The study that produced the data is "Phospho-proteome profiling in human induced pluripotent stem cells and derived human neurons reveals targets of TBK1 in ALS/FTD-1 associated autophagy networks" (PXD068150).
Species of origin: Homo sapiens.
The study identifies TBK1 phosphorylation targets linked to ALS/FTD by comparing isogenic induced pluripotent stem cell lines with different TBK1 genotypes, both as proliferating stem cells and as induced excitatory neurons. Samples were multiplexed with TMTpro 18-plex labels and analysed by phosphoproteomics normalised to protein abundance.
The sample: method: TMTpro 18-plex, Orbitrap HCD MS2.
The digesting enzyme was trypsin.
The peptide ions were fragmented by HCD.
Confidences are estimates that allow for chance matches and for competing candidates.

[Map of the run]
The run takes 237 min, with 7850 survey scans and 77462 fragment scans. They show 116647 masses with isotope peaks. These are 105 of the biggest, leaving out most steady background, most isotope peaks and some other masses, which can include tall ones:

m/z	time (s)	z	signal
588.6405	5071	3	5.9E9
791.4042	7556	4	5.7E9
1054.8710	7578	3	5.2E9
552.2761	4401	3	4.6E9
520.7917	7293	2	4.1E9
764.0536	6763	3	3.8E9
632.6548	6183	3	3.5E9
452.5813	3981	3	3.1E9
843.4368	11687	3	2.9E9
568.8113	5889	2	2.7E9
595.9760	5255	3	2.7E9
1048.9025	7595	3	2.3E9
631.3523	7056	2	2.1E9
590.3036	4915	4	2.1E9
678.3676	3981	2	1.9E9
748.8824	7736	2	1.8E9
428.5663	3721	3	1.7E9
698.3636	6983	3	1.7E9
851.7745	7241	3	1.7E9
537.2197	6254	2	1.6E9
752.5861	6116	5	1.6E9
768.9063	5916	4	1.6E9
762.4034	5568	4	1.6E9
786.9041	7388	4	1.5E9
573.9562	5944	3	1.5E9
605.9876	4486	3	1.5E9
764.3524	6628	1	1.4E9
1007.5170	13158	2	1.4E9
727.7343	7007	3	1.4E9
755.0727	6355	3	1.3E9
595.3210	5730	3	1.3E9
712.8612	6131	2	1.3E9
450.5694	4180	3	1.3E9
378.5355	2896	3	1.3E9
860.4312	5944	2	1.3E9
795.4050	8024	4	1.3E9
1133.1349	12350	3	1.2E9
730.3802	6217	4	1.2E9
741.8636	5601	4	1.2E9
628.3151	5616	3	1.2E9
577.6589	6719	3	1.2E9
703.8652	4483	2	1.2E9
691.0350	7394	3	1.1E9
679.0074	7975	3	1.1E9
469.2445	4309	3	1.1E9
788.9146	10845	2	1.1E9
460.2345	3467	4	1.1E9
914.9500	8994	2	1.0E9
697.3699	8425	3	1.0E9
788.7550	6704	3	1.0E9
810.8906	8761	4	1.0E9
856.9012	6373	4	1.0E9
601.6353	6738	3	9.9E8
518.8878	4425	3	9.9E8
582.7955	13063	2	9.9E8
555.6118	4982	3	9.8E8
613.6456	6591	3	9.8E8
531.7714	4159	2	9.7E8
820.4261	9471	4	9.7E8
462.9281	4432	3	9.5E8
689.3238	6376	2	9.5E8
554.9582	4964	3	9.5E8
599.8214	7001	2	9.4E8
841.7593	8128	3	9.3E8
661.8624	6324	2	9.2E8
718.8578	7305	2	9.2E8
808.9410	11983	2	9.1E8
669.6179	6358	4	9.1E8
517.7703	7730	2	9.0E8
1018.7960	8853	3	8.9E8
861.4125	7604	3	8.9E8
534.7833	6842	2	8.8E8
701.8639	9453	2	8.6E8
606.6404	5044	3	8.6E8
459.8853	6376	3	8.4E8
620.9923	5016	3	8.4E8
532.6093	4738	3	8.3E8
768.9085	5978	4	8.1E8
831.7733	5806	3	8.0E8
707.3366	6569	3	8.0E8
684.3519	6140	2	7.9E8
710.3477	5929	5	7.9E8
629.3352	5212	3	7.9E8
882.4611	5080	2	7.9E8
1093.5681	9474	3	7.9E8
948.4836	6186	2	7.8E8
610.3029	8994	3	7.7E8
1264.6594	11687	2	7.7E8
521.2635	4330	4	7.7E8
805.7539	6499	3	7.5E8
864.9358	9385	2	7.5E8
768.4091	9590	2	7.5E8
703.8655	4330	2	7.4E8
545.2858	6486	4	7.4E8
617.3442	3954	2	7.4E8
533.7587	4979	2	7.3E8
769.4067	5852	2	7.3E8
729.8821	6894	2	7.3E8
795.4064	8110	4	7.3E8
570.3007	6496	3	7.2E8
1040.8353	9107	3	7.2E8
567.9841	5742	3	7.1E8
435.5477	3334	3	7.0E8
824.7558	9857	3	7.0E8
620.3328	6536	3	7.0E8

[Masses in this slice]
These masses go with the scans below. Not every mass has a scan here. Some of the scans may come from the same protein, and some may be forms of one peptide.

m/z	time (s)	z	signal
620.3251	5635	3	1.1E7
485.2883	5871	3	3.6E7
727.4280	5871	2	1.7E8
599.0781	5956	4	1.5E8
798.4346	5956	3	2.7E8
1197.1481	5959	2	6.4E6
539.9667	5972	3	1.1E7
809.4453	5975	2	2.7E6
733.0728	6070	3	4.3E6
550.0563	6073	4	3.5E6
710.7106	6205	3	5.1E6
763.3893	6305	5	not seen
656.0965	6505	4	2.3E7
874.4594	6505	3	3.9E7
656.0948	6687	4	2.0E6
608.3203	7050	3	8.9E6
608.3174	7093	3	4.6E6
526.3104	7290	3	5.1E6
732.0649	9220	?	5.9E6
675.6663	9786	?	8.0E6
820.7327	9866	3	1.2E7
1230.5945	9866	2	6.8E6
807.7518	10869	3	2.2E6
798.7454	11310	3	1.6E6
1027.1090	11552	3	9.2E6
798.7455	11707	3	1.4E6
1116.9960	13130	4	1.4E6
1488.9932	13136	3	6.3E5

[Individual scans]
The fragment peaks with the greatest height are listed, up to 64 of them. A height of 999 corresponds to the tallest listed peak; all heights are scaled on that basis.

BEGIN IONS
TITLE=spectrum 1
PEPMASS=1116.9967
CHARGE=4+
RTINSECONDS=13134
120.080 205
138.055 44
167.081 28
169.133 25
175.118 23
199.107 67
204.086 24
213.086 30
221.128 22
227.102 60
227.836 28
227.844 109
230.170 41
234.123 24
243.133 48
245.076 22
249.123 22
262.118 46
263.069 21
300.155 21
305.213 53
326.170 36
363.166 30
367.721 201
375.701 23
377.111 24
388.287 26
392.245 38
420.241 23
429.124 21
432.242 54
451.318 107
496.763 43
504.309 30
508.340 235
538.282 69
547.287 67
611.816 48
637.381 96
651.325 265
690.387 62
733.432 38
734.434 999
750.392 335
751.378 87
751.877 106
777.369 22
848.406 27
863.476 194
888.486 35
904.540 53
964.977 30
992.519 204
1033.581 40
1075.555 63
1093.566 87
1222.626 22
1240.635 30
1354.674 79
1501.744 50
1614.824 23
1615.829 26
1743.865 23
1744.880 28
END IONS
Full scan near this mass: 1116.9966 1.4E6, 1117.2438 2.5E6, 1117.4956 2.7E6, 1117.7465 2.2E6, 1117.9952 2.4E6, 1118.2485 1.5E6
Annotated peaks:
m/z 451.318: y1 +K[TMTpro]
m/z 508.340: y2 +G
m/z 637.381: y3 +E
m/z 734.434: y4 +P
m/z 367.721: y4^2+
m/z 904.540: y6 +GI
m/z 1033.581: y7 +E
m/z 392.245: b1 +[TMTpro]-S
m/z 651.325: b4 +SGD
m/z 750.392: b5 +V
m/z 863.476: b6 +L
m/z 992.519: b7 +E
m/z 1093.566: b8 +T
m/z 1240.635: b9 +F
m/z 1354.674: b10 +N
m/z 1501.744: b11 +F
m/z 1614.824: b12 +L
m/z 1743.865: b13 +E
m/z 1075.555: b8-18
m/z 1222.626: b9-18
m/z 199.107: PE-28 internal
m/z 221.128: TF-28 internal
m/z 227.102: PE internal
m/z 234.123: FN-28 internal
m/z 243.133: LE internal
m/z 245.076: DE internal
m/z 249.123: TF internal
m/z 262.118: FN internal
m/z 263.069: DM[Oxidation] internal
m/z 300.155: IEG internal
m/z 363.166: TFN internal
m/z 377.111: NDM[Oxidation] internal
m/z 120.080: F immonium
m/z 305.213: cleaved tag
m/z 1615.829: b12 iso1
m/z 1744.880: b13 iso1
First choice: [TMTpro]-SSGDVLETFNFLENADDS[Phospho]DEDEENDM[Oxidation]IEGIPEGK[TMTpro] (0.99)
Protein: Striatin-3 (STRN3, Q13033)

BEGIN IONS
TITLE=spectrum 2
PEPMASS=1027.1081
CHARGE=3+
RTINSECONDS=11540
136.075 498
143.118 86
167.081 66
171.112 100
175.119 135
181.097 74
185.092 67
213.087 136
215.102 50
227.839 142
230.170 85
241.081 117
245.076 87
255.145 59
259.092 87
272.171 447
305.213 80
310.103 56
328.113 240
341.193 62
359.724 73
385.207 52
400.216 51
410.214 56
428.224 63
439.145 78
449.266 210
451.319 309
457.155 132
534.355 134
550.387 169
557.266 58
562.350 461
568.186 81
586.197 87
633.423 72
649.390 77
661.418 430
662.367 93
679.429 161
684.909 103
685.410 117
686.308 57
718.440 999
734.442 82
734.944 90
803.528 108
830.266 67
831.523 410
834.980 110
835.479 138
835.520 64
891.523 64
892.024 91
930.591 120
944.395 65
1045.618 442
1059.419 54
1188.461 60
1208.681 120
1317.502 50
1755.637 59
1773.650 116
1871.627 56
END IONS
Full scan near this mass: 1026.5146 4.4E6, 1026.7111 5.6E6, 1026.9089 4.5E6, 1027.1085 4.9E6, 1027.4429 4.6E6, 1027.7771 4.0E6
Annotated peaks:
m/z 175.119: y1 +R
m/z 272.171: y2 +P
m/z 1871.627: y15
m/z 449.266: b2 +[TMTpro]-GS
m/z 562.350: b3 +L
m/z 661.418: b4 +V
m/z 718.440: b5 +G
m/z 831.523: b6 +L
m/z 930.591: b7 +V
m/z 1045.618: b8 +D
m/z 1208.681: b9 +Y
m/z 255.145: y2-17
m/z 341.193: y3-98
m/z 428.224: y4-98
m/z 557.266: y5-98
m/z 686.308: y6-98
m/z 944.395: y8-98
m/z 1059.419: y9-98
m/z 1188.461: y10-98
m/z 1317.502: y11-98
m/z 1773.650: y15-98
m/z 534.355: a3
m/z 633.423: a4
m/z 803.528: a6
m/z 143.118: GL-28 internal
m/z 171.112: GL internal
m/z 185.092: PD-28 internal
m/z 213.087: PD internal
m/z 215.102: VD internal
m/z 241.081: EE-18 internal
m/z 245.076: DE internal
m/z 259.092: EE internal
m/z 328.113: PDD internal
m/z 385.207: GLVD internal
m/z 457.155: PDDE internal
m/z 586.197: PDDEE internal
m/z 136.075: Y immonium
m/z 305.213: cleaved tag
First choice: [TMTpro]-GSLVGLVDYPDDEEEDEEEESS[Phospho]PR (0.95)
Protein: Serine/threonine-protein phosphatase 4 regulatory subunit 3B (PPP4R3B, Q5MIZ7)

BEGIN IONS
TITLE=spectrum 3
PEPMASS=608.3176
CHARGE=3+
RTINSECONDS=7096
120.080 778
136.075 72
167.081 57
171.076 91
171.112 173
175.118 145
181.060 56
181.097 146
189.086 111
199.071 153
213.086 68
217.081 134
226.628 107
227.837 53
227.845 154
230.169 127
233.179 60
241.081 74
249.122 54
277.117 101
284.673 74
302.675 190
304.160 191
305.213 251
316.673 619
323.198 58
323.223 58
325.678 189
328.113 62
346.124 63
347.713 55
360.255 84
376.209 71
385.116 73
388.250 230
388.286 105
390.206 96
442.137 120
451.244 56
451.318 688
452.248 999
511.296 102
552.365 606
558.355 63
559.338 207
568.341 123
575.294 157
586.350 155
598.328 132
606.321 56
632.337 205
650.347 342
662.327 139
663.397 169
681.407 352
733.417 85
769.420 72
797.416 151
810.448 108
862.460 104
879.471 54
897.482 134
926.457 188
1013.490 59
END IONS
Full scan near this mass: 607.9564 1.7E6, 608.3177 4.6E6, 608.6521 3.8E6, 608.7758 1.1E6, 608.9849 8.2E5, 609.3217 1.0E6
Annotated peaks:
m/z 451.318: y1 +K[TMTpro]
m/z 552.365: y2 +T
m/z 681.407: y3 +E
m/z 810.448: y4 +E
m/z 897.482: y5 +S
m/z 452.248: b1 +[TMTpro]-M[Oxidation]
m/z 650.347: b3 +PT
m/z 797.416: b4 +F
m/z 926.457: b5 +E
m/z 1013.490: b6 +S
m/z 663.397: y3-18
m/z 879.471: y5-18
m/z 586.350: b3-64
m/z 632.337: b3-18
m/z 733.417: b4-64
m/z 862.460: b5-64
m/z 769.420: a4
m/z 189.086: ES-28 internal
m/z 199.071: ES-18 internal
m/z 217.081: ES internal
m/z 249.122: TF internal
m/z 277.117: FE internal
m/z 328.113: ESE-18 internal
m/z 346.124: ESE internal
m/z 120.080: F immonium
m/z 305.213: cleaved tag
First choice: [TMTpro]-M[Oxidation]PTFESEETK[TMTpro] (0.99)
Protein: Striatin-3 (STRN3, Q13033)

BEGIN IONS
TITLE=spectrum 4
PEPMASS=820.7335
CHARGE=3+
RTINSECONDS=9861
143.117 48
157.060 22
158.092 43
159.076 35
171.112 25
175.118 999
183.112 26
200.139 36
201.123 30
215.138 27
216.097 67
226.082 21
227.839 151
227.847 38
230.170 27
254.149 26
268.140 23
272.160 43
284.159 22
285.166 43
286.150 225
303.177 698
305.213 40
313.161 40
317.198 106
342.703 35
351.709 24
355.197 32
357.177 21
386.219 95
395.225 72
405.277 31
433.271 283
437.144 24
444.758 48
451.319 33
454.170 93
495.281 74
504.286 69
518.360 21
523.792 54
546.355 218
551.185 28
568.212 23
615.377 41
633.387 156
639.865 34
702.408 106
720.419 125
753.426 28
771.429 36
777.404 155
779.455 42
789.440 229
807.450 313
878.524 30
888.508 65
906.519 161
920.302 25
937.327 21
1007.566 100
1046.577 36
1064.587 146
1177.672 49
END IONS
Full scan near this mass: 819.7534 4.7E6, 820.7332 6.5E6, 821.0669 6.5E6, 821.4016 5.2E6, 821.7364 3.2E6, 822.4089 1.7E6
Annotated peaks:
m/z 175.118: y1 +R
m/z 303.177: y2 +Q
m/z 454.170: y3 +C[Trioxidation]
m/z 568.212: y4 +N
m/z 433.271: b1 +[TMTpro]-Q
m/z 546.355: b2 +L
m/z 633.387: b3 +S
m/z 720.419: b4 +S
m/z 807.450: b5 +S
m/z 906.519: b6 +V
m/z 1007.566: b7 +T
m/z 1064.587: b8 +G
m/z 1177.672: b9 +L
m/z 158.092: y1-17
m/z 285.166: y2-18
m/z 286.150: y2-17
m/z 437.144: y3-17
m/z 551.185: y4-17
m/z 937.327: y7-18
m/z 615.377: b3-18
m/z 702.408: b4-18
m/z 789.440: b5-18
m/z 888.508: b6-18
m/z 1046.577: b8-18
m/z 405.277: a1
m/z 518.360: a2
m/z 779.455: a5
m/z 878.524: a6
m/z 143.117: GL-28 internal
m/z 159.076: TG internal
m/z 171.112: GL internal
m/z 183.112: LS-18 internal
m/z 201.123: LS internal
m/z 215.138: LT internal
m/z 216.097: TN internal
m/z 254.149: TGL-18 internal
m/z 272.160: TGL internal
m/z 357.177: NIE internal
m/z 305.213: cleaved tag
First choice: [TMTpro]-QLSSSVTGLTNIEEENC[Trioxidation]QR (0.90)
Protein: Ras GTPase-activating-like protein IQGAP1 (IQGAP1, P46940)

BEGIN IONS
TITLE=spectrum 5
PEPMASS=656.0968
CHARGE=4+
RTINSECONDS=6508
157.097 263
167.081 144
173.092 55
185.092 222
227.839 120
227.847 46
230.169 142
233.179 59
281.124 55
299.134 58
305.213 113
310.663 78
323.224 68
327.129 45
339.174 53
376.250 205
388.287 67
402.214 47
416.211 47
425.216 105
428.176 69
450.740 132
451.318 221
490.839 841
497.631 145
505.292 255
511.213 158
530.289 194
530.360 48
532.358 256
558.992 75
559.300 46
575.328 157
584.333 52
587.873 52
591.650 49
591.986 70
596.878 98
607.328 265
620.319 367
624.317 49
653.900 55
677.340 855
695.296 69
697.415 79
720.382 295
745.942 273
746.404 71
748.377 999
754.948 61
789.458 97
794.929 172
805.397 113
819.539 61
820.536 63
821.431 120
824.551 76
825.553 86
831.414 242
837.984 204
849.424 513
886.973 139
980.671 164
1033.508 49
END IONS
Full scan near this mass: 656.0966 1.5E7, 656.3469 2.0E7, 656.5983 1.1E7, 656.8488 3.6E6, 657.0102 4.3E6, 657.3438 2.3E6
Annotated peaks:
m/z 451.318: y1 +K[TMTpro]
m/z 980.671: y3 +PK[TMTpro]
m/z 490.839: y3^2+
m/z 746.404: y7^2+
m/z 794.929: y8^2+ +P
m/z 530.289: y8^3+
m/z 559.300: y9^3+ +S
m/z 886.973: y10^2+ +P
m/z 591.650: y10^3+
m/z 376.250: b1 +[TMTpro]-A
m/z 505.292: b2 +E
m/z 620.319: b3 +D
m/z 677.340: b4 +G
m/z 748.377: b5 +A
m/z 849.424: b6 +T
m/z 1033.508: b8 +PS
m/z 532.358: y4-98^2+
m/z 596.878: y5-98^2+
m/z 653.900: y6-98^2+
m/z 697.415: y7-98^2+
m/z 745.942: y8-98^2+
m/z 789.458: y9-98^2+
m/z 837.984: y10-98^2+
m/z 831.414: b6-18
m/z 720.382: a5
m/z 821.431: a6
m/z 157.097: PS-28 internal
m/z 167.081: PS-18 internal
m/z 173.092: AT internal
m/z 185.092: PS internal
m/z 281.124: PSN-18 internal
m/z 299.134: PSN internal
m/z 428.176: PSNE internal
m/z 530.360: PK[TMTpro] internal
m/z 305.213: cleaved tag
m/z 591.986: y10^3+ iso1
First choice: [TMTpro]-AEDGATPSPSNET[Phospho]PK[TMTpro]K[TMTpro] (0.99)
Protein: Myristoylated alanine-rich C-kinase substrate (MARCKS, P29966)

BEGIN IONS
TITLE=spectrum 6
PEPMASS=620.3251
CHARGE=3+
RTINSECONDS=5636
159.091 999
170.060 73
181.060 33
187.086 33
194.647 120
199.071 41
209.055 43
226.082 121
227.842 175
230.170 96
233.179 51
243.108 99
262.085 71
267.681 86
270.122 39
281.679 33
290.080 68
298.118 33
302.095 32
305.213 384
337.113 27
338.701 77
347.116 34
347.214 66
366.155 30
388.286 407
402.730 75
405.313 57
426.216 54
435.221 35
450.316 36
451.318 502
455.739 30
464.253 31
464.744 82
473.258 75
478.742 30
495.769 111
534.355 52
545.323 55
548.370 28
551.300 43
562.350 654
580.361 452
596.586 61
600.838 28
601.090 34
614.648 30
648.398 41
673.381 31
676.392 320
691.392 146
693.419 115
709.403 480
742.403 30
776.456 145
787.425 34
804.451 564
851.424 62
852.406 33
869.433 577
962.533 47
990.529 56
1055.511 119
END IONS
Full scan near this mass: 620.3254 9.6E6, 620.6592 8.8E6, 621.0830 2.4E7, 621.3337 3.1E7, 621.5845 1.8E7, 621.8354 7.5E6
Annotated peaks:
m/z 451.318: y1 +K[TMTpro]
m/z 580.361: y2 +E
m/z 709.403: y3 +E
m/z 869.433: y4 +C[Carbamidomethyl]
m/z 435.221: y4^2+
m/z 1055.511: y5 +W
m/z 562.350: b2 +K[TMTpro]E
m/z 281.679: b2^2+
m/z 676.392: b3 +N
m/z 338.701: b3^2+
m/z 804.451: b4 +Q
m/z 402.730: b4^2+
m/z 990.529: b5 +W
m/z 495.769: b5^2+
m/z 691.392: y3-18
m/z 851.424: y4-18
m/z 852.406: y4-17
m/z 426.216: y4-18^2+
m/z 545.323: b2-17
m/z 787.425: b4-17
m/z 405.313: a1
m/z 534.355: a2
m/z 648.398: a3
m/z 776.456: a4
m/z 962.533: a5
m/z 614.648: prec-17^3+
m/z 243.108: NQ internal
m/z 262.085: C[Carbamidomethyl]E-28 internal
m/z 290.080: C[Carbamidomethyl]E internal
m/z 347.116: WC[Carbamidomethyl] internal
m/z 159.091: W immonium
m/z 305.213: cleaved tag
First choice: K[TMTpro]ENQWC[Carbamidomethyl]EEK[TMTpro] (0.90)
Protein: S-phase kinase-associated protein 1 (SKP1, P63208)

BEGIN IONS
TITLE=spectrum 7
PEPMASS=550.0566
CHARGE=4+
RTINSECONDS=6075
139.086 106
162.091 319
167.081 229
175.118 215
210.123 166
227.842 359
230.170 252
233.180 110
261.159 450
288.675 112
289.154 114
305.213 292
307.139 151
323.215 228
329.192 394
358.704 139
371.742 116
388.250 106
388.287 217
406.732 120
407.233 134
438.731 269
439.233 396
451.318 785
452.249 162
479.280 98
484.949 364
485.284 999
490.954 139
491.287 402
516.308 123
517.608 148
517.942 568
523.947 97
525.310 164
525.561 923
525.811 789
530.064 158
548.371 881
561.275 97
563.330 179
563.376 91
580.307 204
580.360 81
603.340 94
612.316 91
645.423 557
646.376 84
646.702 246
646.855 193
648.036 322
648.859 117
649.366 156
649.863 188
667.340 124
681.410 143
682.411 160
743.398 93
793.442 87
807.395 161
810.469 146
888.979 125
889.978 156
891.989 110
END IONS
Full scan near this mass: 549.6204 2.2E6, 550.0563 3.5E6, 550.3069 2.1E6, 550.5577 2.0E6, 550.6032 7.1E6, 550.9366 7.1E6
Annotated peaks:
m/z 451.318: y1 +K[TMTpro]
m/z 563.376: y4^2+ +ELK[TMTpro]
m/z 517.608: y7^3+ +S[Phospho]EE
m/z 288.675: b2^2+ +[TMTpro]-RD
m/z 358.704: b4-98^2+
m/z 525.561: prec-98^4+
m/z 305.213: cleaved tag
m/z 525.811: prec-98^4+ iso1
First choice: [TMTpro]-RDAS[Phospho]EEELK[TMTpro]K[TMTpro] (0.90)
Protein: DnaJ homolog subfamily C member 21 (DNAJC21, Q5F1R6)

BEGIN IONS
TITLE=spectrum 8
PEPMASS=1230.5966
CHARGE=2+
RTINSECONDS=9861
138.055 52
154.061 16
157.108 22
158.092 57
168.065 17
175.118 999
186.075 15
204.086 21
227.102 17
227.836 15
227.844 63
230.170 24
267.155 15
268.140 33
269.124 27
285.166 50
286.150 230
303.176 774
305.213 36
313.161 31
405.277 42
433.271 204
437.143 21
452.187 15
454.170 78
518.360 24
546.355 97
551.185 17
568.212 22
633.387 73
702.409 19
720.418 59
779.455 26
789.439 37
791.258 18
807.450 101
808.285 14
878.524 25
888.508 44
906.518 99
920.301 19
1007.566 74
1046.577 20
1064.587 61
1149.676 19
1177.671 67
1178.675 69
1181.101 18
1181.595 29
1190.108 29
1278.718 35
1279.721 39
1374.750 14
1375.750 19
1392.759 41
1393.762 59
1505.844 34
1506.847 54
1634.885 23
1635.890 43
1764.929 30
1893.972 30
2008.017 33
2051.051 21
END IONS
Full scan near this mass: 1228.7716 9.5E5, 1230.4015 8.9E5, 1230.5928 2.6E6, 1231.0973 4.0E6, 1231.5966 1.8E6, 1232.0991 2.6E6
Same neutral mass as scan 4, in a different charge state and at about the same time. The peaks in common include that scan's b6, b7, b8, b9, y1, y2, y3 and y4.
Annotated peaks:
m/z 175.118: y1 +R
m/z 303.176: y2 +Q
m/z 454.170: y3 +C[Trioxidation]
m/z 568.212: y4 +N
m/z 433.271: b1 +[TMTpro]-Q
m/z 546.355: b2 +L
m/z 633.387: b3 +S
m/z 720.418: b4 +S
m/z 807.450: b5 +S
m/z 906.518: b6 +V
m/z 1007.566: b7 +T
m/z 1064.587: b8 +G
m/z 1177.671: b9 +L
m/z 1278.718: b10 +T
m/z 1392.759: b11 +N
m/z 1505.844: b12 +I
m/z 1634.885: b13 +E
m/z 157.108: y1-18
m/z 158.092: y1-17
m/z 285.166: y2-18
m/z 286.150: y2-17
m/z 437.143: y3-17
m/z 551.185: y4-17
m/z 808.285: y6-18
m/z 702.409: b4-18
m/z 789.439: b5-18
m/z 888.508: b6-18
m/z 1046.577: b8-18
m/z 1374.750: b11-18
m/z 405.277: a1
m/z 518.360: a2
m/z 779.455: a5
m/z 878.524: a6
m/z 1149.676: a9
m/z 305.213: cleaved tag
m/z 1178.675: b9 iso1
m/z 1279.721: b10 iso1
m/z 1375.750: b11-18 iso1
m/z 1393.762: b11 iso1
m/z 1506.847: b12 iso1
m/z 1635.890: b13 iso1
First choice: [TMTpro]-QLSSSVTGLTNIEEENC[Trioxidation]QR (0.90)
Protein: Ras GTPase-activating-like protein IQGAP1 (IQGAP1, P46940)

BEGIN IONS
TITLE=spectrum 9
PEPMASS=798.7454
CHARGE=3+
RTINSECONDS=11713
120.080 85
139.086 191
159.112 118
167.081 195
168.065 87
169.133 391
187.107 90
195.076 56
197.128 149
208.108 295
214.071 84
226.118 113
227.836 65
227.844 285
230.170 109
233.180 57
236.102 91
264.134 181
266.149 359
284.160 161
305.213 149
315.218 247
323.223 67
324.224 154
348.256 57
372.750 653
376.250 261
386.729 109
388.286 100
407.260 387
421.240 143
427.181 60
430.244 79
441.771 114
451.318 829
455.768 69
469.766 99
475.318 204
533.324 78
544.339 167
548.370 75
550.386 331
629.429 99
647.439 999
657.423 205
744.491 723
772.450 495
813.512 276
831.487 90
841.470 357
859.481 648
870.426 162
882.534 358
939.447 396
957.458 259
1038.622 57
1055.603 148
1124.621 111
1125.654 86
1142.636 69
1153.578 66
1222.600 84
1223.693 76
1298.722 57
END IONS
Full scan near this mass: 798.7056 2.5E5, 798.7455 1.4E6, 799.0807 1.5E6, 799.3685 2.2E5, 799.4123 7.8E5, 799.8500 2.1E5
Annotated peaks:
m/z 451.318: y1 +K[TMTpro]
m/z 550.386: y2 +V
m/z 647.439: y3 +P
m/z 324.224: y3^2+
m/z 744.491: y4 +P
m/z 372.750: y4^2+
m/z 376.250: b1 +[TMTpro]-A
m/z 475.318: b2 +V
m/z 870.426: b5 +S[Phospho]LD
m/z 957.458: b6 +S
m/z 1153.578: b8 +PV
m/z 629.429: y3-18
m/z 813.512: y5-98
m/z 407.260: y5-98^2+
m/z 544.339: b3-98
m/z 657.423: b4-98
m/z 772.450: b5-98
m/z 859.481: b6-98
m/z 939.447: b6-18
m/z 1055.603: b8-98
m/z 1142.636: b9-98
m/z 1222.600: b9-18
m/z 1298.722: b11-98
m/z 348.256: a1
m/z 159.112: VS-28 internal
m/z 169.133: PV-28 internal
m/z 187.107: VS internal
m/z 197.128: PV internal
m/z 266.149: SPV-18 internal
m/z 284.160: SPV internal
m/z 305.213: cleaved tag
First choice: [TMTpro]-AVS[Phospho]LDSPVSVGSS[Phospho]PPVK[TMTpro] (0.95)
Protein: Nuclear receptor coactivator 3 (NCOA3, Q9Y6Q9)

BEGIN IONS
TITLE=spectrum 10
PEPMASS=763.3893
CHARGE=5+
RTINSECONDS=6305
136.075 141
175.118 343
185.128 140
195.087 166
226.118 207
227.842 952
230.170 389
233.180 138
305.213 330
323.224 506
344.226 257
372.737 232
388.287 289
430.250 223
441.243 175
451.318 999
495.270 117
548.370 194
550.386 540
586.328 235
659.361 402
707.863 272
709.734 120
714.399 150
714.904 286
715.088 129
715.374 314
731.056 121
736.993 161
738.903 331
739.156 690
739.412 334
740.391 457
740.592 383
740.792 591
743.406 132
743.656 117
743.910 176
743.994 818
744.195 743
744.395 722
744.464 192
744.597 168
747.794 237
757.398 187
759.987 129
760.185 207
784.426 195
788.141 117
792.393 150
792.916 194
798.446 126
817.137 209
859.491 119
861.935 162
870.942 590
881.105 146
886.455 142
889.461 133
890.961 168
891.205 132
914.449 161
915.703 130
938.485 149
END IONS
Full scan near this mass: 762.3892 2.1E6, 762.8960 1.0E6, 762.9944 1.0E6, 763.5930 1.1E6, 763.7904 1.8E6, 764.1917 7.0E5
Annotated peaks:
m/z 451.318: y1 +K[TMTpro]
m/z 550.386: y2 +V
m/z 344.226: y3^2+ +H
m/z 744.464: y4 +G
m/z 372.737: y4^2+
m/z 859.491: y5 +N[Deamidated]
m/z 430.250: y5^2+
m/z 495.270: b7^2+
m/z 707.863: b12^2+
m/z 757.398: b13^2+ +V
m/z 792.916: b14^2+ +A
m/z 870.942: b16-98^2+
m/z 759.987: prec-17^5+
m/z 305.213: cleaved tag
m/z 760.185: prec-17^5+ iso1
First choice: [TMTpro]-GEAAAERPGEAAVAS[Phospho]SPSK[TMTpro]ANGQEN[Deamidated]GHVK[TMTpro] (0.80)
Protein: Myristoylated alanine-rich C-kinase substrate (MARCKS, P29966), if the peptide is right

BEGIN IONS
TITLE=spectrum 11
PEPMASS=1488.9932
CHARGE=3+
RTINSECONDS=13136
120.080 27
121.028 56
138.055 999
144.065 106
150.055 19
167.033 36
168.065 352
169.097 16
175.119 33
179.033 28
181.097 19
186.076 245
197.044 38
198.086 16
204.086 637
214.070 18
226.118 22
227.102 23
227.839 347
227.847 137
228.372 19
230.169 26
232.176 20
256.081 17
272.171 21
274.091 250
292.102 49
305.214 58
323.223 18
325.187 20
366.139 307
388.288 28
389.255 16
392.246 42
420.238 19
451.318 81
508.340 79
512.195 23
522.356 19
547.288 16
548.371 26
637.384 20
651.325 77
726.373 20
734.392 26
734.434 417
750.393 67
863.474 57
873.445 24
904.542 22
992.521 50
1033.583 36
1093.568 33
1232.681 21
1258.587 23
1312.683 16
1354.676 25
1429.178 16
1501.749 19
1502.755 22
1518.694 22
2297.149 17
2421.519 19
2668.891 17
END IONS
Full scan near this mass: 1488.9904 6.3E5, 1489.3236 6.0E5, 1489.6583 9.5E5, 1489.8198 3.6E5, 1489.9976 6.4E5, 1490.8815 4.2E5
Same neutral mass as scan 1, at another charge and at about the same time. Shared peaks include scan 1's b10, b11, y1, y2, y3, y4, y6 and y7.
Annotated peaks:
m/z 451.318: y1 +K[TMTpro]
m/z 508.340: y2 +G
m/z 637.384: y3 +E
m/z 734.434: y4 +P
m/z 904.542: y6 +GI
m/z 1033.583: y7 +E
m/z 392.246: b1 +[TMTpro]-S
m/z 651.325: b4 +SGD
m/z 750.393: b5 +V
m/z 863.474: b6 +L
m/z 992.521: b7 +E
m/z 1093.568: b8 +T
m/z 1354.676: b10 +FN
m/z 1501.749: b11 +F
m/z 120.080: F immonium
m/z 305.214: cleaved tag
m/z 1502.755: b11 iso1
First choice: [TMTpro]-SSGDVLETFNFLENADDS[Phospho]DEDEENDM[Oxidation]IEGIPEGK[TMTpro] (0.90)
Protein: Striatin-3 (STRN3, Q13033)

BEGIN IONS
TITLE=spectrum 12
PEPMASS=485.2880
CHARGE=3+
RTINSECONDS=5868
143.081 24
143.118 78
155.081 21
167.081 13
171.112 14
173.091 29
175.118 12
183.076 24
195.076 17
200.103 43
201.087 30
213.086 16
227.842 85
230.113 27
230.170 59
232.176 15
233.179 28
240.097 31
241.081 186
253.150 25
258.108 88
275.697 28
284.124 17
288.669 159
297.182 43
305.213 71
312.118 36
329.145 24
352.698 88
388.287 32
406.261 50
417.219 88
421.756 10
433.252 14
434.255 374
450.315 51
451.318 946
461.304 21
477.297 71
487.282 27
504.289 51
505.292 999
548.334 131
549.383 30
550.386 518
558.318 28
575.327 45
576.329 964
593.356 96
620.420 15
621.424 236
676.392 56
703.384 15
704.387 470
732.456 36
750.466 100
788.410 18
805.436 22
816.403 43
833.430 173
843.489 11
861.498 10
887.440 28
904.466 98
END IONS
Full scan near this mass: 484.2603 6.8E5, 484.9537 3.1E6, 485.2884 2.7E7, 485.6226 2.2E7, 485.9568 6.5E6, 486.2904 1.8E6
Annotated peaks:
m/z 451.318: y1 +K[TMTpro]
m/z 550.386: y2 +V
m/z 275.697: y2^2+
m/z 621.424: y3 +A
m/z 750.466: y4 +E
m/z 434.255: b1 +[TMTpro]-E
m/z 505.292: b2 +A
m/z 576.329: b3 +A
m/z 704.387: b4 +Q
m/z 833.430: b5 +E
m/z 904.466: b6 +A
m/z 732.456: y4-18
m/z 861.498: y5-17
m/z 487.282: b2-18
m/z 558.318: b3-18
m/z 816.403: b5-17
m/z 887.440: b6-17
m/z 406.261: a1
m/z 477.297: a2
m/z 548.334: a3
m/z 676.392: a4
m/z 805.436: a5
m/z 143.081: AA internal
m/z 143.118: AV-28 internal
m/z 171.112: AV internal
m/z 173.091: EA-28 internal
m/z 183.076: EA-18 internal
m/z 200.103: AQ internal
m/z 201.087: EA internal
m/z 230.113: QE-28 internal
m/z 240.097: QE-18 internal
m/z 258.108: QE internal
m/z 329.145: AQE internal
m/z 305.213: cleaved tag
First choice: [TMTpro]-EAAQEAVK[TMTpro] (0.99)
Protein: Heterogeneous nuclear ribonucleoprotein Q (SYNCRIP, O60506) (or a close relative)

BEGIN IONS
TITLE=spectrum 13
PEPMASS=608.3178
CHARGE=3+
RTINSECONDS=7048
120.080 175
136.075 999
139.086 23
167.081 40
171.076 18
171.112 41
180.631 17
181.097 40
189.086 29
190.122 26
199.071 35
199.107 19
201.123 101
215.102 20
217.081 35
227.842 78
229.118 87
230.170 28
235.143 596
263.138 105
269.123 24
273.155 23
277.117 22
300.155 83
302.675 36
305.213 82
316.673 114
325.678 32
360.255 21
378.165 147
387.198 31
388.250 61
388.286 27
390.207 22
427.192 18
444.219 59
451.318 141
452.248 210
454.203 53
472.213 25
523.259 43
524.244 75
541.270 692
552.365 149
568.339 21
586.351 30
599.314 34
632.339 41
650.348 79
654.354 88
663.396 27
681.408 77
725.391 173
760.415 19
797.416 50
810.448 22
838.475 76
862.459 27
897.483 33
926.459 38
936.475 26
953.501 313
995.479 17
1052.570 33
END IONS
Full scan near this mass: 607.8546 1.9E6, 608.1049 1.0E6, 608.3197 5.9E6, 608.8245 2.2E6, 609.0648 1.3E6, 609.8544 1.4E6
Same precursor as scan 3. The peaks in common include scan 3's b3, b4, b5, y1, y2, y3, y4 and y5.
Annotated peaks:
m/z 451.318: y1 +K[TMTpro]
m/z 552.365: y2 +T
m/z 681.408: y3 +E
m/z 810.448: y4 +E
m/z 897.483: y5 +S
m/z 452.248: b1 +[TMTpro]-M[Oxidation]
m/z 650.348: b3 +PT
m/z 797.416: b4 +F
m/z 926.459: b5 +E
m/z 663.396: y3-18
m/z 586.351: b3-64
m/z 632.339: b3-18
m/z 862.459: b5-64
m/z 995.479: b6-18
m/z 120.080: F immonium
m/z 305.213: cleaved tag
First choice: [TMTpro]-M[Oxidation]PTFESEETK[TMTpro] (0.99)
Protein: Striatin-3 (STRN3, Q13033)

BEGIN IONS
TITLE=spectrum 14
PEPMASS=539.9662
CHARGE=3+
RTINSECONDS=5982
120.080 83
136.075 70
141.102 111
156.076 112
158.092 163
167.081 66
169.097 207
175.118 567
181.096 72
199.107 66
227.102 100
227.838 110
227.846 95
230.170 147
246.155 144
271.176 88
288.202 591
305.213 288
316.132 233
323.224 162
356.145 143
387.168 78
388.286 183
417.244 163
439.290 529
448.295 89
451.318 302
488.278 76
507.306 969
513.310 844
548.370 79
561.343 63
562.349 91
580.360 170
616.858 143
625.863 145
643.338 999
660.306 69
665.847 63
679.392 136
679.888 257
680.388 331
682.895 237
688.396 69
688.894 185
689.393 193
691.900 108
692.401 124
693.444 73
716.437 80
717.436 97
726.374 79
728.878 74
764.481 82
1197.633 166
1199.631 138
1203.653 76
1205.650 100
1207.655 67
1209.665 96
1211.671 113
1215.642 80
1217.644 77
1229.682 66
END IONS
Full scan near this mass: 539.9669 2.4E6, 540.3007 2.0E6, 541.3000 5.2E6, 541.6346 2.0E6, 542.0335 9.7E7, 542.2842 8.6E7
Annotated peaks:
m/z 175.118: y1 +R
m/z 288.202: y2 +I
m/z 417.244: y3 +E
m/z 643.338: y5 +PE
m/z 488.278: b3^2+ +[TMTpro]-GK[TMTpro]T[Phospho]
m/z 665.847: b6^2+ +PEE
m/z 158.092: y1-17
m/z 271.176: y2-17
m/z 726.374: y6-98
m/z 439.290: b3-98^2+
m/z 616.858: b6-98^2+
m/z 507.306: prec-98^3+
m/z 356.145: PEE internal
m/z 305.213: cleaved tag
First choice: [TMTpro]-GK[TMTpro]T[Phospho]PEEIR (0.99)
Protein: S-phase kinase-associated protein 1 (SKP1, P63208)

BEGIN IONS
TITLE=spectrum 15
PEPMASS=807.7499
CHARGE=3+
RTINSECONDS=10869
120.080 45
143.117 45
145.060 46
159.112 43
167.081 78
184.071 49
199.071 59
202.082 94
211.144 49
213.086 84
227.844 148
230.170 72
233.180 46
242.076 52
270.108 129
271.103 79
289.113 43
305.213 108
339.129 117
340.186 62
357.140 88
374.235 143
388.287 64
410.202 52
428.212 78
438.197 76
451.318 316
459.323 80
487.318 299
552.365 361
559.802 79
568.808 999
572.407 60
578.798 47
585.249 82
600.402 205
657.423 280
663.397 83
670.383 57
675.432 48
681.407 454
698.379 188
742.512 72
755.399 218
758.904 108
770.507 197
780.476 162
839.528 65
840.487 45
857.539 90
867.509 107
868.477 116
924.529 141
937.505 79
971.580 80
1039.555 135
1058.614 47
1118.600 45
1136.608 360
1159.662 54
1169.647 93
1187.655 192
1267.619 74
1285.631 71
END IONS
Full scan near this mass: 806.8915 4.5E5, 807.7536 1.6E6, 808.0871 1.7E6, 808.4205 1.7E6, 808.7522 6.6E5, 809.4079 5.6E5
Annotated peaks:
m/z 451.318: y1 +K[TMTpro]
m/z 552.365: y2 +T
m/z 681.407: y3 +E
m/z 780.476: y4 +V
m/z 867.509: y5 +S
m/z 924.529: y6 +G
m/z 698.379: b3 +[TMTpro]-S[Phospho]LL
m/z 755.399: b4 +G
m/z 868.477: b5 +L
m/z 1285.631: b9
m/z 663.397: y3-18
m/z 1118.600: y8-17
m/z 559.802: y8-17^2+
m/z 487.318: b2-98
m/z 600.402: b3-98
m/z 657.423: b4-98
m/z 770.507: b5-98
m/z 857.539: b6-98
m/z 937.505: b6-18
m/z 971.580: b7-98
m/z 1058.614: b8-98
m/z 1187.655: b9-98
m/z 1267.619: b9-18
m/z 670.383: a3
m/z 840.487: a5
m/z 145.060: GS internal
m/z 184.071: SN-18 internal
m/z 202.082: SN internal
m/z 271.103: SNS-18 internal
m/z 289.113: SNS internal
m/z 305.213: cleaved tag
First choice: [TMTpro]-S[Phospho]LLGLSNSEPNGSVETK[TMTpro] at M+1 (0.90)
Protein: Striatin-3 (STRN3, Q13033)

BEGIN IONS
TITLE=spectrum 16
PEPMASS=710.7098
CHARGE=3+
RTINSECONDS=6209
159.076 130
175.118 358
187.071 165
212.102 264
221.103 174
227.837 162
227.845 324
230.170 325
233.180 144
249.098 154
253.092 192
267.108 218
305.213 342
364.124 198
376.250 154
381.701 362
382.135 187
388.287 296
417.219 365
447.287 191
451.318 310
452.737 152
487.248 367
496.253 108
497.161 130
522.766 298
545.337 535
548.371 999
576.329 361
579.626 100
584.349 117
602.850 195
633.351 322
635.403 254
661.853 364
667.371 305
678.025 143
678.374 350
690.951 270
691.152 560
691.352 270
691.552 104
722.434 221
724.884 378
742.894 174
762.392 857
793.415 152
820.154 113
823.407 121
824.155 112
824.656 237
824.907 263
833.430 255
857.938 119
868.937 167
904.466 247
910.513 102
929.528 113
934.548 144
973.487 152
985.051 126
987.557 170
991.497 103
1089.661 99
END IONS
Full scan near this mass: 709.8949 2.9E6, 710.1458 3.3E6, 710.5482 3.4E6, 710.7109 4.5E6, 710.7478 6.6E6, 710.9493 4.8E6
Annotated peaks:
m/z 451.318: y1 +K[TMTpro]
m/z 548.371: y2 +P
m/z 635.403: y3 +S
m/z 722.434: y4 +S
m/z 910.513: y6 +ST
m/z 376.250: b1 +[TMTpro]-A
m/z 447.287: b2 +A
m/z 576.329: b3 +E
m/z 633.351: b4 +G
m/z 762.392: b5 +E
m/z 833.430: b6 +A
m/z 904.466: b7 +A
m/z 991.497: b8 +S
m/z 868.937: y16-18^2+
m/z 973.487: b8-18
m/z 305.213: cleaved tag
First choice: [TMTpro]-AAEGEAASAASSTSSPK[TMTpro] (0.99)
Protein: Myristoylated alanine-rich C-kinase substrate (MARCKS, P29966)

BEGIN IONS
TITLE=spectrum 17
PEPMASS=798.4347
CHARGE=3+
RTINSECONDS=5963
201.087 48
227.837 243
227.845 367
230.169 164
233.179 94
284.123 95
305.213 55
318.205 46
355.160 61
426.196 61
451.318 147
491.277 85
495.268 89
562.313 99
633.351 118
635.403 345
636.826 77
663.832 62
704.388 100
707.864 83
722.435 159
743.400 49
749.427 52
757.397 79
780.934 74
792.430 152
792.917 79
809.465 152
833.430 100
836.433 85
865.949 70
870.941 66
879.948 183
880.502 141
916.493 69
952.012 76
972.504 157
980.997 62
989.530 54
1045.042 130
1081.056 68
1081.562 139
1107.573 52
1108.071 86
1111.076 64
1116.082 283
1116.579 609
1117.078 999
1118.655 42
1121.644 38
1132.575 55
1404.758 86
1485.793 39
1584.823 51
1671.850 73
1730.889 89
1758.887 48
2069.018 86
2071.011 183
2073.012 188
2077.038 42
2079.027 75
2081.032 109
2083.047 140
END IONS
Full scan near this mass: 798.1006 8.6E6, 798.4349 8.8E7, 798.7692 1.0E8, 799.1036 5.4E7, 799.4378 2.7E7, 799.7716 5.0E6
Annotated peaks:
m/z 451.318: y1 +K[TMTpro]
m/z 635.403: y3 +PS
m/z 318.205: y3^2+
m/z 722.435: y4 +S
m/z 809.465: y5 +S
m/z 880.502: y6 +A
m/z 1121.644: y9 +AAV
m/z 1404.758: y12 +PGE
m/z 780.934: y13^2+ +R
m/z 916.493: y16^2+ +AAE
m/z 952.012: y17^2+ +A
m/z 491.277: b2 +[TMTpro]-GE
m/z 562.313: b3 +A
m/z 633.351: b4 +A
m/z 704.388: b5 +A
m/z 833.430: b6 +E
m/z 989.530: b7 +R
m/z 495.268: b7^2+
m/z 636.826: b10^2+ +PGE
m/z 707.864: b12^2+ +AA
m/z 757.397: b13^2+ +V
m/z 1584.823: b14 +A
m/z 792.917: b14^2+
m/z 1671.850: b15 +S
m/z 836.433: b15^2+
m/z 1758.887: b16 +S
m/z 879.948: b16^2+
m/z 972.504: b7-17
m/z 663.832: b11-17^2+
m/z 870.941: b16-18^2+
m/z 1730.889: a16
m/z 792.430: prec-18^3+
m/z 284.123: PGE internal
m/z 355.160: PGEA internal
m/z 426.196: PGEAA internal
m/z 305.213: cleaved tag
First choice: [TMTpro]-GEAAAERPGEAAVASSPSK[TMTpro] (0.99)
Protein: Myristoylated alanine-rich C-kinase substrate (MARCKS, P29966)

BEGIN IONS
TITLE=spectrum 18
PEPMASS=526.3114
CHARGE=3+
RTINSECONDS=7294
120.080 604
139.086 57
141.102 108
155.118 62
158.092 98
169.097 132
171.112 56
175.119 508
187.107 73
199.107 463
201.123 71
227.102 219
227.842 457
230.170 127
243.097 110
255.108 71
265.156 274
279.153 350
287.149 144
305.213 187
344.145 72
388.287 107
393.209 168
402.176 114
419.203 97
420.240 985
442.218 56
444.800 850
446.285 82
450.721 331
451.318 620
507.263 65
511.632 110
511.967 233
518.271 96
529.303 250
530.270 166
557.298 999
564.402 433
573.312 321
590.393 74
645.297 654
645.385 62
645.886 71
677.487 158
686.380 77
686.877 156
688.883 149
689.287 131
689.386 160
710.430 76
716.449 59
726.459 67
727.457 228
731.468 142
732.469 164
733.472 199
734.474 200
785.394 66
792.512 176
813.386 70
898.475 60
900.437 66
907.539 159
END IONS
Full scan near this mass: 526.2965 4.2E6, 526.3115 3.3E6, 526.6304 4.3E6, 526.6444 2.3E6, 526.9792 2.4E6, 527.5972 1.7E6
Annotated peaks:
m/z 451.318: y1 +K[TMTpro]
m/z 564.402: y2 +I
m/z 677.487: y3 +I
m/z 792.512: y4 +D
m/z 907.539: y5 +N[Deamidated]
m/z 420.240: b1 +[TMTpro]-D
m/z 557.298: b2 +H
m/z 279.153: b2^2+
m/z 393.209: b4^2+ +IN[Deamidated]
m/z 900.437: b5 +D
m/z 450.721: b5^2+
m/z 507.263: b6^2+ +I
m/z 529.303: a2
m/z 344.145: IN[Deamidated]D internal
m/z 305.213: cleaved tag
First choice: [TMTpro]-DHIN[Deamidated]DIIK[TMTpro] (0.99)
Protein: Ras GTPase-activating-like protein IQGAP1 (IQGAP1, P46940)

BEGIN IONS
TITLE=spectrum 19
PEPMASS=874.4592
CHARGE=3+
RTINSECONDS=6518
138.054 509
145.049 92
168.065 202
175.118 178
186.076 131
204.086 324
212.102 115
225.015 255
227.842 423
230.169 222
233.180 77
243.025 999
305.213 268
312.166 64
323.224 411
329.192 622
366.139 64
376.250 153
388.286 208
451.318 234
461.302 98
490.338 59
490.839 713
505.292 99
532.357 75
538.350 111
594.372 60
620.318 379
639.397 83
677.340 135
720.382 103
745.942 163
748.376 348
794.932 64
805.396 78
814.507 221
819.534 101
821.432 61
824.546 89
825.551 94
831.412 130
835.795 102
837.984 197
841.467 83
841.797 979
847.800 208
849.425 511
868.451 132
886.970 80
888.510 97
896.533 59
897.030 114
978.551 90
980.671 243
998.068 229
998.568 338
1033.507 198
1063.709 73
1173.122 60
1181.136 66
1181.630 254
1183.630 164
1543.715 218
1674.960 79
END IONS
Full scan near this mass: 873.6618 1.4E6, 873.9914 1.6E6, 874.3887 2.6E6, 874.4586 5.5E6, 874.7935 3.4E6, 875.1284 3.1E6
The same neutral mass as scan 5, in a different charge state and at about the same time. The peaks in common include scan 5's b5, b6, b8, y1, y3, y3^2+, y8^2+ and y10^2+.
Annotated peaks:
m/z 451.318: y1 +K[TMTpro]
m/z 980.671: y3 +PK[TMTpro]
m/z 490.839: y3^2+
m/z 794.932: y8^2+
m/z 886.970: y10^2+ +PS
m/z 376.250: b1 +[TMTpro]-A
m/z 505.292: b2 +E
m/z 620.318: b3 +D
m/z 677.340: b4 +G
m/z 748.376: b5 +A
m/z 849.425: b6 +T
m/z 1033.507: b8 +PS
m/z 1063.709: y4-98
m/z 532.357: y4-98^2+
m/z 745.942: y8-98^2+
m/z 1674.960: y10-98
m/z 837.984: y10-98^2+
m/z 888.510: y11-98^2+
m/z 831.412: b6-18
m/z 1543.715: b13-98
m/z 720.382: a5
m/z 821.432: a6
m/z 841.797: prec-98^3+
m/z 868.451: prec-18^3+
m/z 305.213: cleaved tag
First choice: [TMTpro]-AEDGATPSPSNET[Phospho]PK[TMTpro]K[TMTpro] (0.98)
Protein: Myristoylated alanine-rich C-kinase substrate (MARCKS, P29966)

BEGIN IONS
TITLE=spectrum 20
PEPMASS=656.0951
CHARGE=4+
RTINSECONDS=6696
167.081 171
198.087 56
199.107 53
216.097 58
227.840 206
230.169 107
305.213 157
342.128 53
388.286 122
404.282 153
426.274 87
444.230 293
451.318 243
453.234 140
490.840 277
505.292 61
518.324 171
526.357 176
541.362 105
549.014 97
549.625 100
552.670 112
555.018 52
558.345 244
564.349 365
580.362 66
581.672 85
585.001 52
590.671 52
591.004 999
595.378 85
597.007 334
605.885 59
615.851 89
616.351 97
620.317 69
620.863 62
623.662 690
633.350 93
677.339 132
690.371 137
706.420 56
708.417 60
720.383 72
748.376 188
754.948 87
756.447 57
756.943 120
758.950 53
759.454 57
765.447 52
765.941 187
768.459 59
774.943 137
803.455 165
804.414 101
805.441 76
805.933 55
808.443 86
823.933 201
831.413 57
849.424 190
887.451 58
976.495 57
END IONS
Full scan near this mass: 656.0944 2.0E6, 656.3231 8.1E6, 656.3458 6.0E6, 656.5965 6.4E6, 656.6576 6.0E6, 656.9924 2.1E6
Same neutral mass as scan 19, in a different charge state, but 3 min later. A modification may sit on another residue here, which would move the fragments between the two sites. Shared peaks include that scan's b2, b3, b4, b5, b6, y1 and y3^2+.
Annotated peaks:
m/z 451.318: y1 +K[TMTpro]
m/z 490.840: y3^2+ +PK[TMTpro]
m/z 541.362: y4^2+ +T
m/z 605.885: y5^2+ +E
m/z 706.420: y7^2+ +SN
m/z 754.948: y8^2+ +P
m/z 505.292: b2 +[TMTpro]-AE
m/z 620.317: b3 +D
m/z 677.339: b4 +G
m/z 748.376: b5 +A
m/z 849.424: b6 +T
m/z 831.413: b6-18
m/z 720.383: a5
m/z 305.213: cleaved tag
First choice: [TMTpro]-AEDGATPS[Phospho]PSNETPK[TMTpro]K[TMTpro] (0.95)
Protein: Myristoylated alanine-rich C-kinase substrate (MARCKS, P29966)

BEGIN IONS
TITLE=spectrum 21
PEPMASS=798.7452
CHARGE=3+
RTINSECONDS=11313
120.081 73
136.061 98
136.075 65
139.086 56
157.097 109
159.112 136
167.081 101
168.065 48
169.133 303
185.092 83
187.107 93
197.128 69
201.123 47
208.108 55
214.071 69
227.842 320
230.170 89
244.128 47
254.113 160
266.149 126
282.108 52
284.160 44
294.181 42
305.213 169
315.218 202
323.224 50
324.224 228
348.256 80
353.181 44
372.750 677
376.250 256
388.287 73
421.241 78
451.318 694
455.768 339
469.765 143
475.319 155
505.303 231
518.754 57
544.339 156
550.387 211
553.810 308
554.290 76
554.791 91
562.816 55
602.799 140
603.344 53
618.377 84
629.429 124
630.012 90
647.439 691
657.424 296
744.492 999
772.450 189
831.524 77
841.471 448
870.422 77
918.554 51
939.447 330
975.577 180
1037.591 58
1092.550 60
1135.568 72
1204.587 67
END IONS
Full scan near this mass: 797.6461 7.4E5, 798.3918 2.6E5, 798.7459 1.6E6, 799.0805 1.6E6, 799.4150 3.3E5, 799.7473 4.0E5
Same precursor as scan 9, but 7 min earlier. A modification may sit on another residue here, which would move the fragments between the two sites. The peaks in common include that scan's b2, b5, y1, y2, y3, y3^2+, y4 and y4^2+.
Annotated peaks:
m/z 451.318: y1 +K[TMTpro]
m/z 550.387: y2 +V
m/z 647.439: y3 +P
m/z 324.224: y3^2+
m/z 744.492: y4 +P
m/z 372.750: y4^2+
m/z 831.524: y5 +S
m/z 918.554: y6 +S
m/z 975.577: y7 +G
m/z 376.250: b1 +[TMTpro]-A
m/z 475.319: b2 +V
m/z 870.422: b5 +S[Phospho]LD
m/z 629.429: y3-18
m/z 544.339: b3-98
m/z 657.424: b4-98
m/z 772.450: b5-98
m/z 939.447: b6-98
m/z 1135.568: b8-98
m/z 348.256: a1
m/z 157.097: VG internal
m/z 159.112: VS-28 internal
m/z 167.081: SP-18 internal
m/z 169.133: PV-28 internal
m/z 185.092: SP internal
m/z 187.107: VS internal
m/z 197.128: PV internal
m/z 244.128: SVG internal
m/z 266.149: PVS-18 internal
m/z 284.160: PVS internal
m/z 294.181: PPV internal
m/z 305.213: cleaved tag
First choice: [TMTpro]-AVS[Phospho]LDS[Phospho]PVSVGSSPPVK[TMTpro] (0.99)
Protein: Nuclear receptor coactivator 3 (NCOA3, Q9Y6Q9)

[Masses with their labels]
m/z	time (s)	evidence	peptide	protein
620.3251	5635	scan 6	K[TMTpro]ENQWC[Carbamidomethyl]EEK[TMTpro]	SKP1
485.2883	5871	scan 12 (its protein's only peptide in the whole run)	[TMTpro]-EAAQEAVK[TMTpro]	SYNCRIP (or a close relative) (rests on one peptide)
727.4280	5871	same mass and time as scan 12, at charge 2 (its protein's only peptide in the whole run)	[TMTpro]-EAAQEAVK[TMTpro]	SYNCRIP (or a close relative) (rests on one peptide)
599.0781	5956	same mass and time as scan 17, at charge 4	[TMTpro]-GEAAAERPGEAAVASSPSK[TMTpro]	MARCKS
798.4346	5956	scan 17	[TMTpro]-GEAAAERPGEAAVASSPSK[TMTpro]	MARCKS
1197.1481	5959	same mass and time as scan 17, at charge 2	[TMTpro]-GEAAAERPGEAAVASSPSK[TMTpro]	MARCKS
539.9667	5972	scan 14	[TMTpro]-GK[TMTpro]T[Phospho]PEEIR	SKP1
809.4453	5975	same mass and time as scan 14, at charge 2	[TMTpro]-GK[TMTpro]T[Phospho]PEEIR	SKP1
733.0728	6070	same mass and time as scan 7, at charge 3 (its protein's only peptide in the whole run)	[TMTpro]-RDAS[Phospho]EEELK[TMTpro]K[TMTpro]	DNAJC21 (rests on one peptide)
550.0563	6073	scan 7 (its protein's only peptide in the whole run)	[TMTpro]-RDAS[Phospho]EEELK[TMTpro]K[TMTpro]	DNAJC21 (rests on one peptide)
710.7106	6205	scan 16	[TMTpro]-AAEGEAASAASSTSSPK[TMTpro]	MARCKS
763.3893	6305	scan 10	[TMTpro]-GEAAAERPGEAAVAS[Phospho]SPSK[TMTpro]ANGQEN[Deamidated]GHVK[TMTpro] (uncertain)	MARCKS, if the peptide is right
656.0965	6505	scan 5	[TMTpro]-AEDGATPSPSNET[Phospho]PK[TMTpro]K[TMTpro]	MARCKS
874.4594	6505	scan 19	[TMTpro]-AEDGATPSPSNET[Phospho]PK[TMTpro]K[TMTpro]	MARCKS
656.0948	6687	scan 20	[TMTpro]-AEDGATPS[Phospho]PSNETPK[TMTpro]K[TMTpro]	MARCKS
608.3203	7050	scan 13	[TMTpro]-M[Oxidation]PTFESEETK[TMTpro]	STRN3
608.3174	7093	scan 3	[TMTpro]-M[Oxidation]PTFESEETK[TMTpro]	STRN3
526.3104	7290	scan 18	[TMTpro]-DHIN[Deamidated]DIIK[TMTpro]	IQGAP1
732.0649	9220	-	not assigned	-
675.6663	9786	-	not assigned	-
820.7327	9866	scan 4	[TMTpro]-QLSSSVTGLTNIEEENC[Trioxidation]QR	IQGAP1
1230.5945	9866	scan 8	[TMTpro]-QLSSSVTGLTNIEEENC[Trioxidation]QR	IQGAP1
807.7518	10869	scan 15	[TMTpro]-S[Phospho]LLGLSNSEPNGSVETK[TMTpro] at M+1	STRN3
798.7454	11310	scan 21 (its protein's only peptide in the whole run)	[TMTpro]-AVS[Phospho]LDS[Phospho]PVSVGSSPPVK[TMTpro]	NCOA3 (rests on one peptide)
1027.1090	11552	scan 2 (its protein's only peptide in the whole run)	[TMTpro]-GSLVGLVDYPDDEEEDEEEESS[Phospho]PR	PPP4R3B (rests on one peptide)
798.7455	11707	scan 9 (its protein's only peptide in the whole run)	[TMTpro]-AVS[Phospho]LDSPVSVGSS[Phospho]PPVK[TMTpro]	NCOA3 (rests on one peptide)
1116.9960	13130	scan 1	[TMTpro]-SSGDVLETFNFLENADDS[Phospho]DEDEENDM[Oxidation]IEGIPEGK[TMTpro]	STRN3
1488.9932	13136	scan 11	[TMTpro]-SSGDVLETFNFLENADDS[Phospho]DEDEENDM[Oxidation]IEGIPEGK[TMTpro]	STRN3

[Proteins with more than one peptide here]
- Scans 1, 3, 11, 13 and 15: 3 peptides of Striatin-3 (STRN3, Q13033). These scans cover residues 148-157, 202-218 and 240-273 of its 797 residues.
- Scans 4, 8 and 18: 2 peptides of Ras GTPase-activating-like protein IQGAP1 (IQGAP1, P46940). These scans cover residues 478-496 and 834-841 of its 1657 residues.
- Scans 5, 16, 17, 19 and 20: 3 peptides of Myristoylated alanine-rich C-kinase substrate (MARCKS, P29966). These scans cover residues 12-30 and 121-153 of its 332 residues. Scan 10 may belong here too.
- Scans 6 and 14: 2 peptides of S-phase kinase-associated protein 1 (SKP1, P63208). These scans cover residues 129-136 and 155-163 of its 163 residues.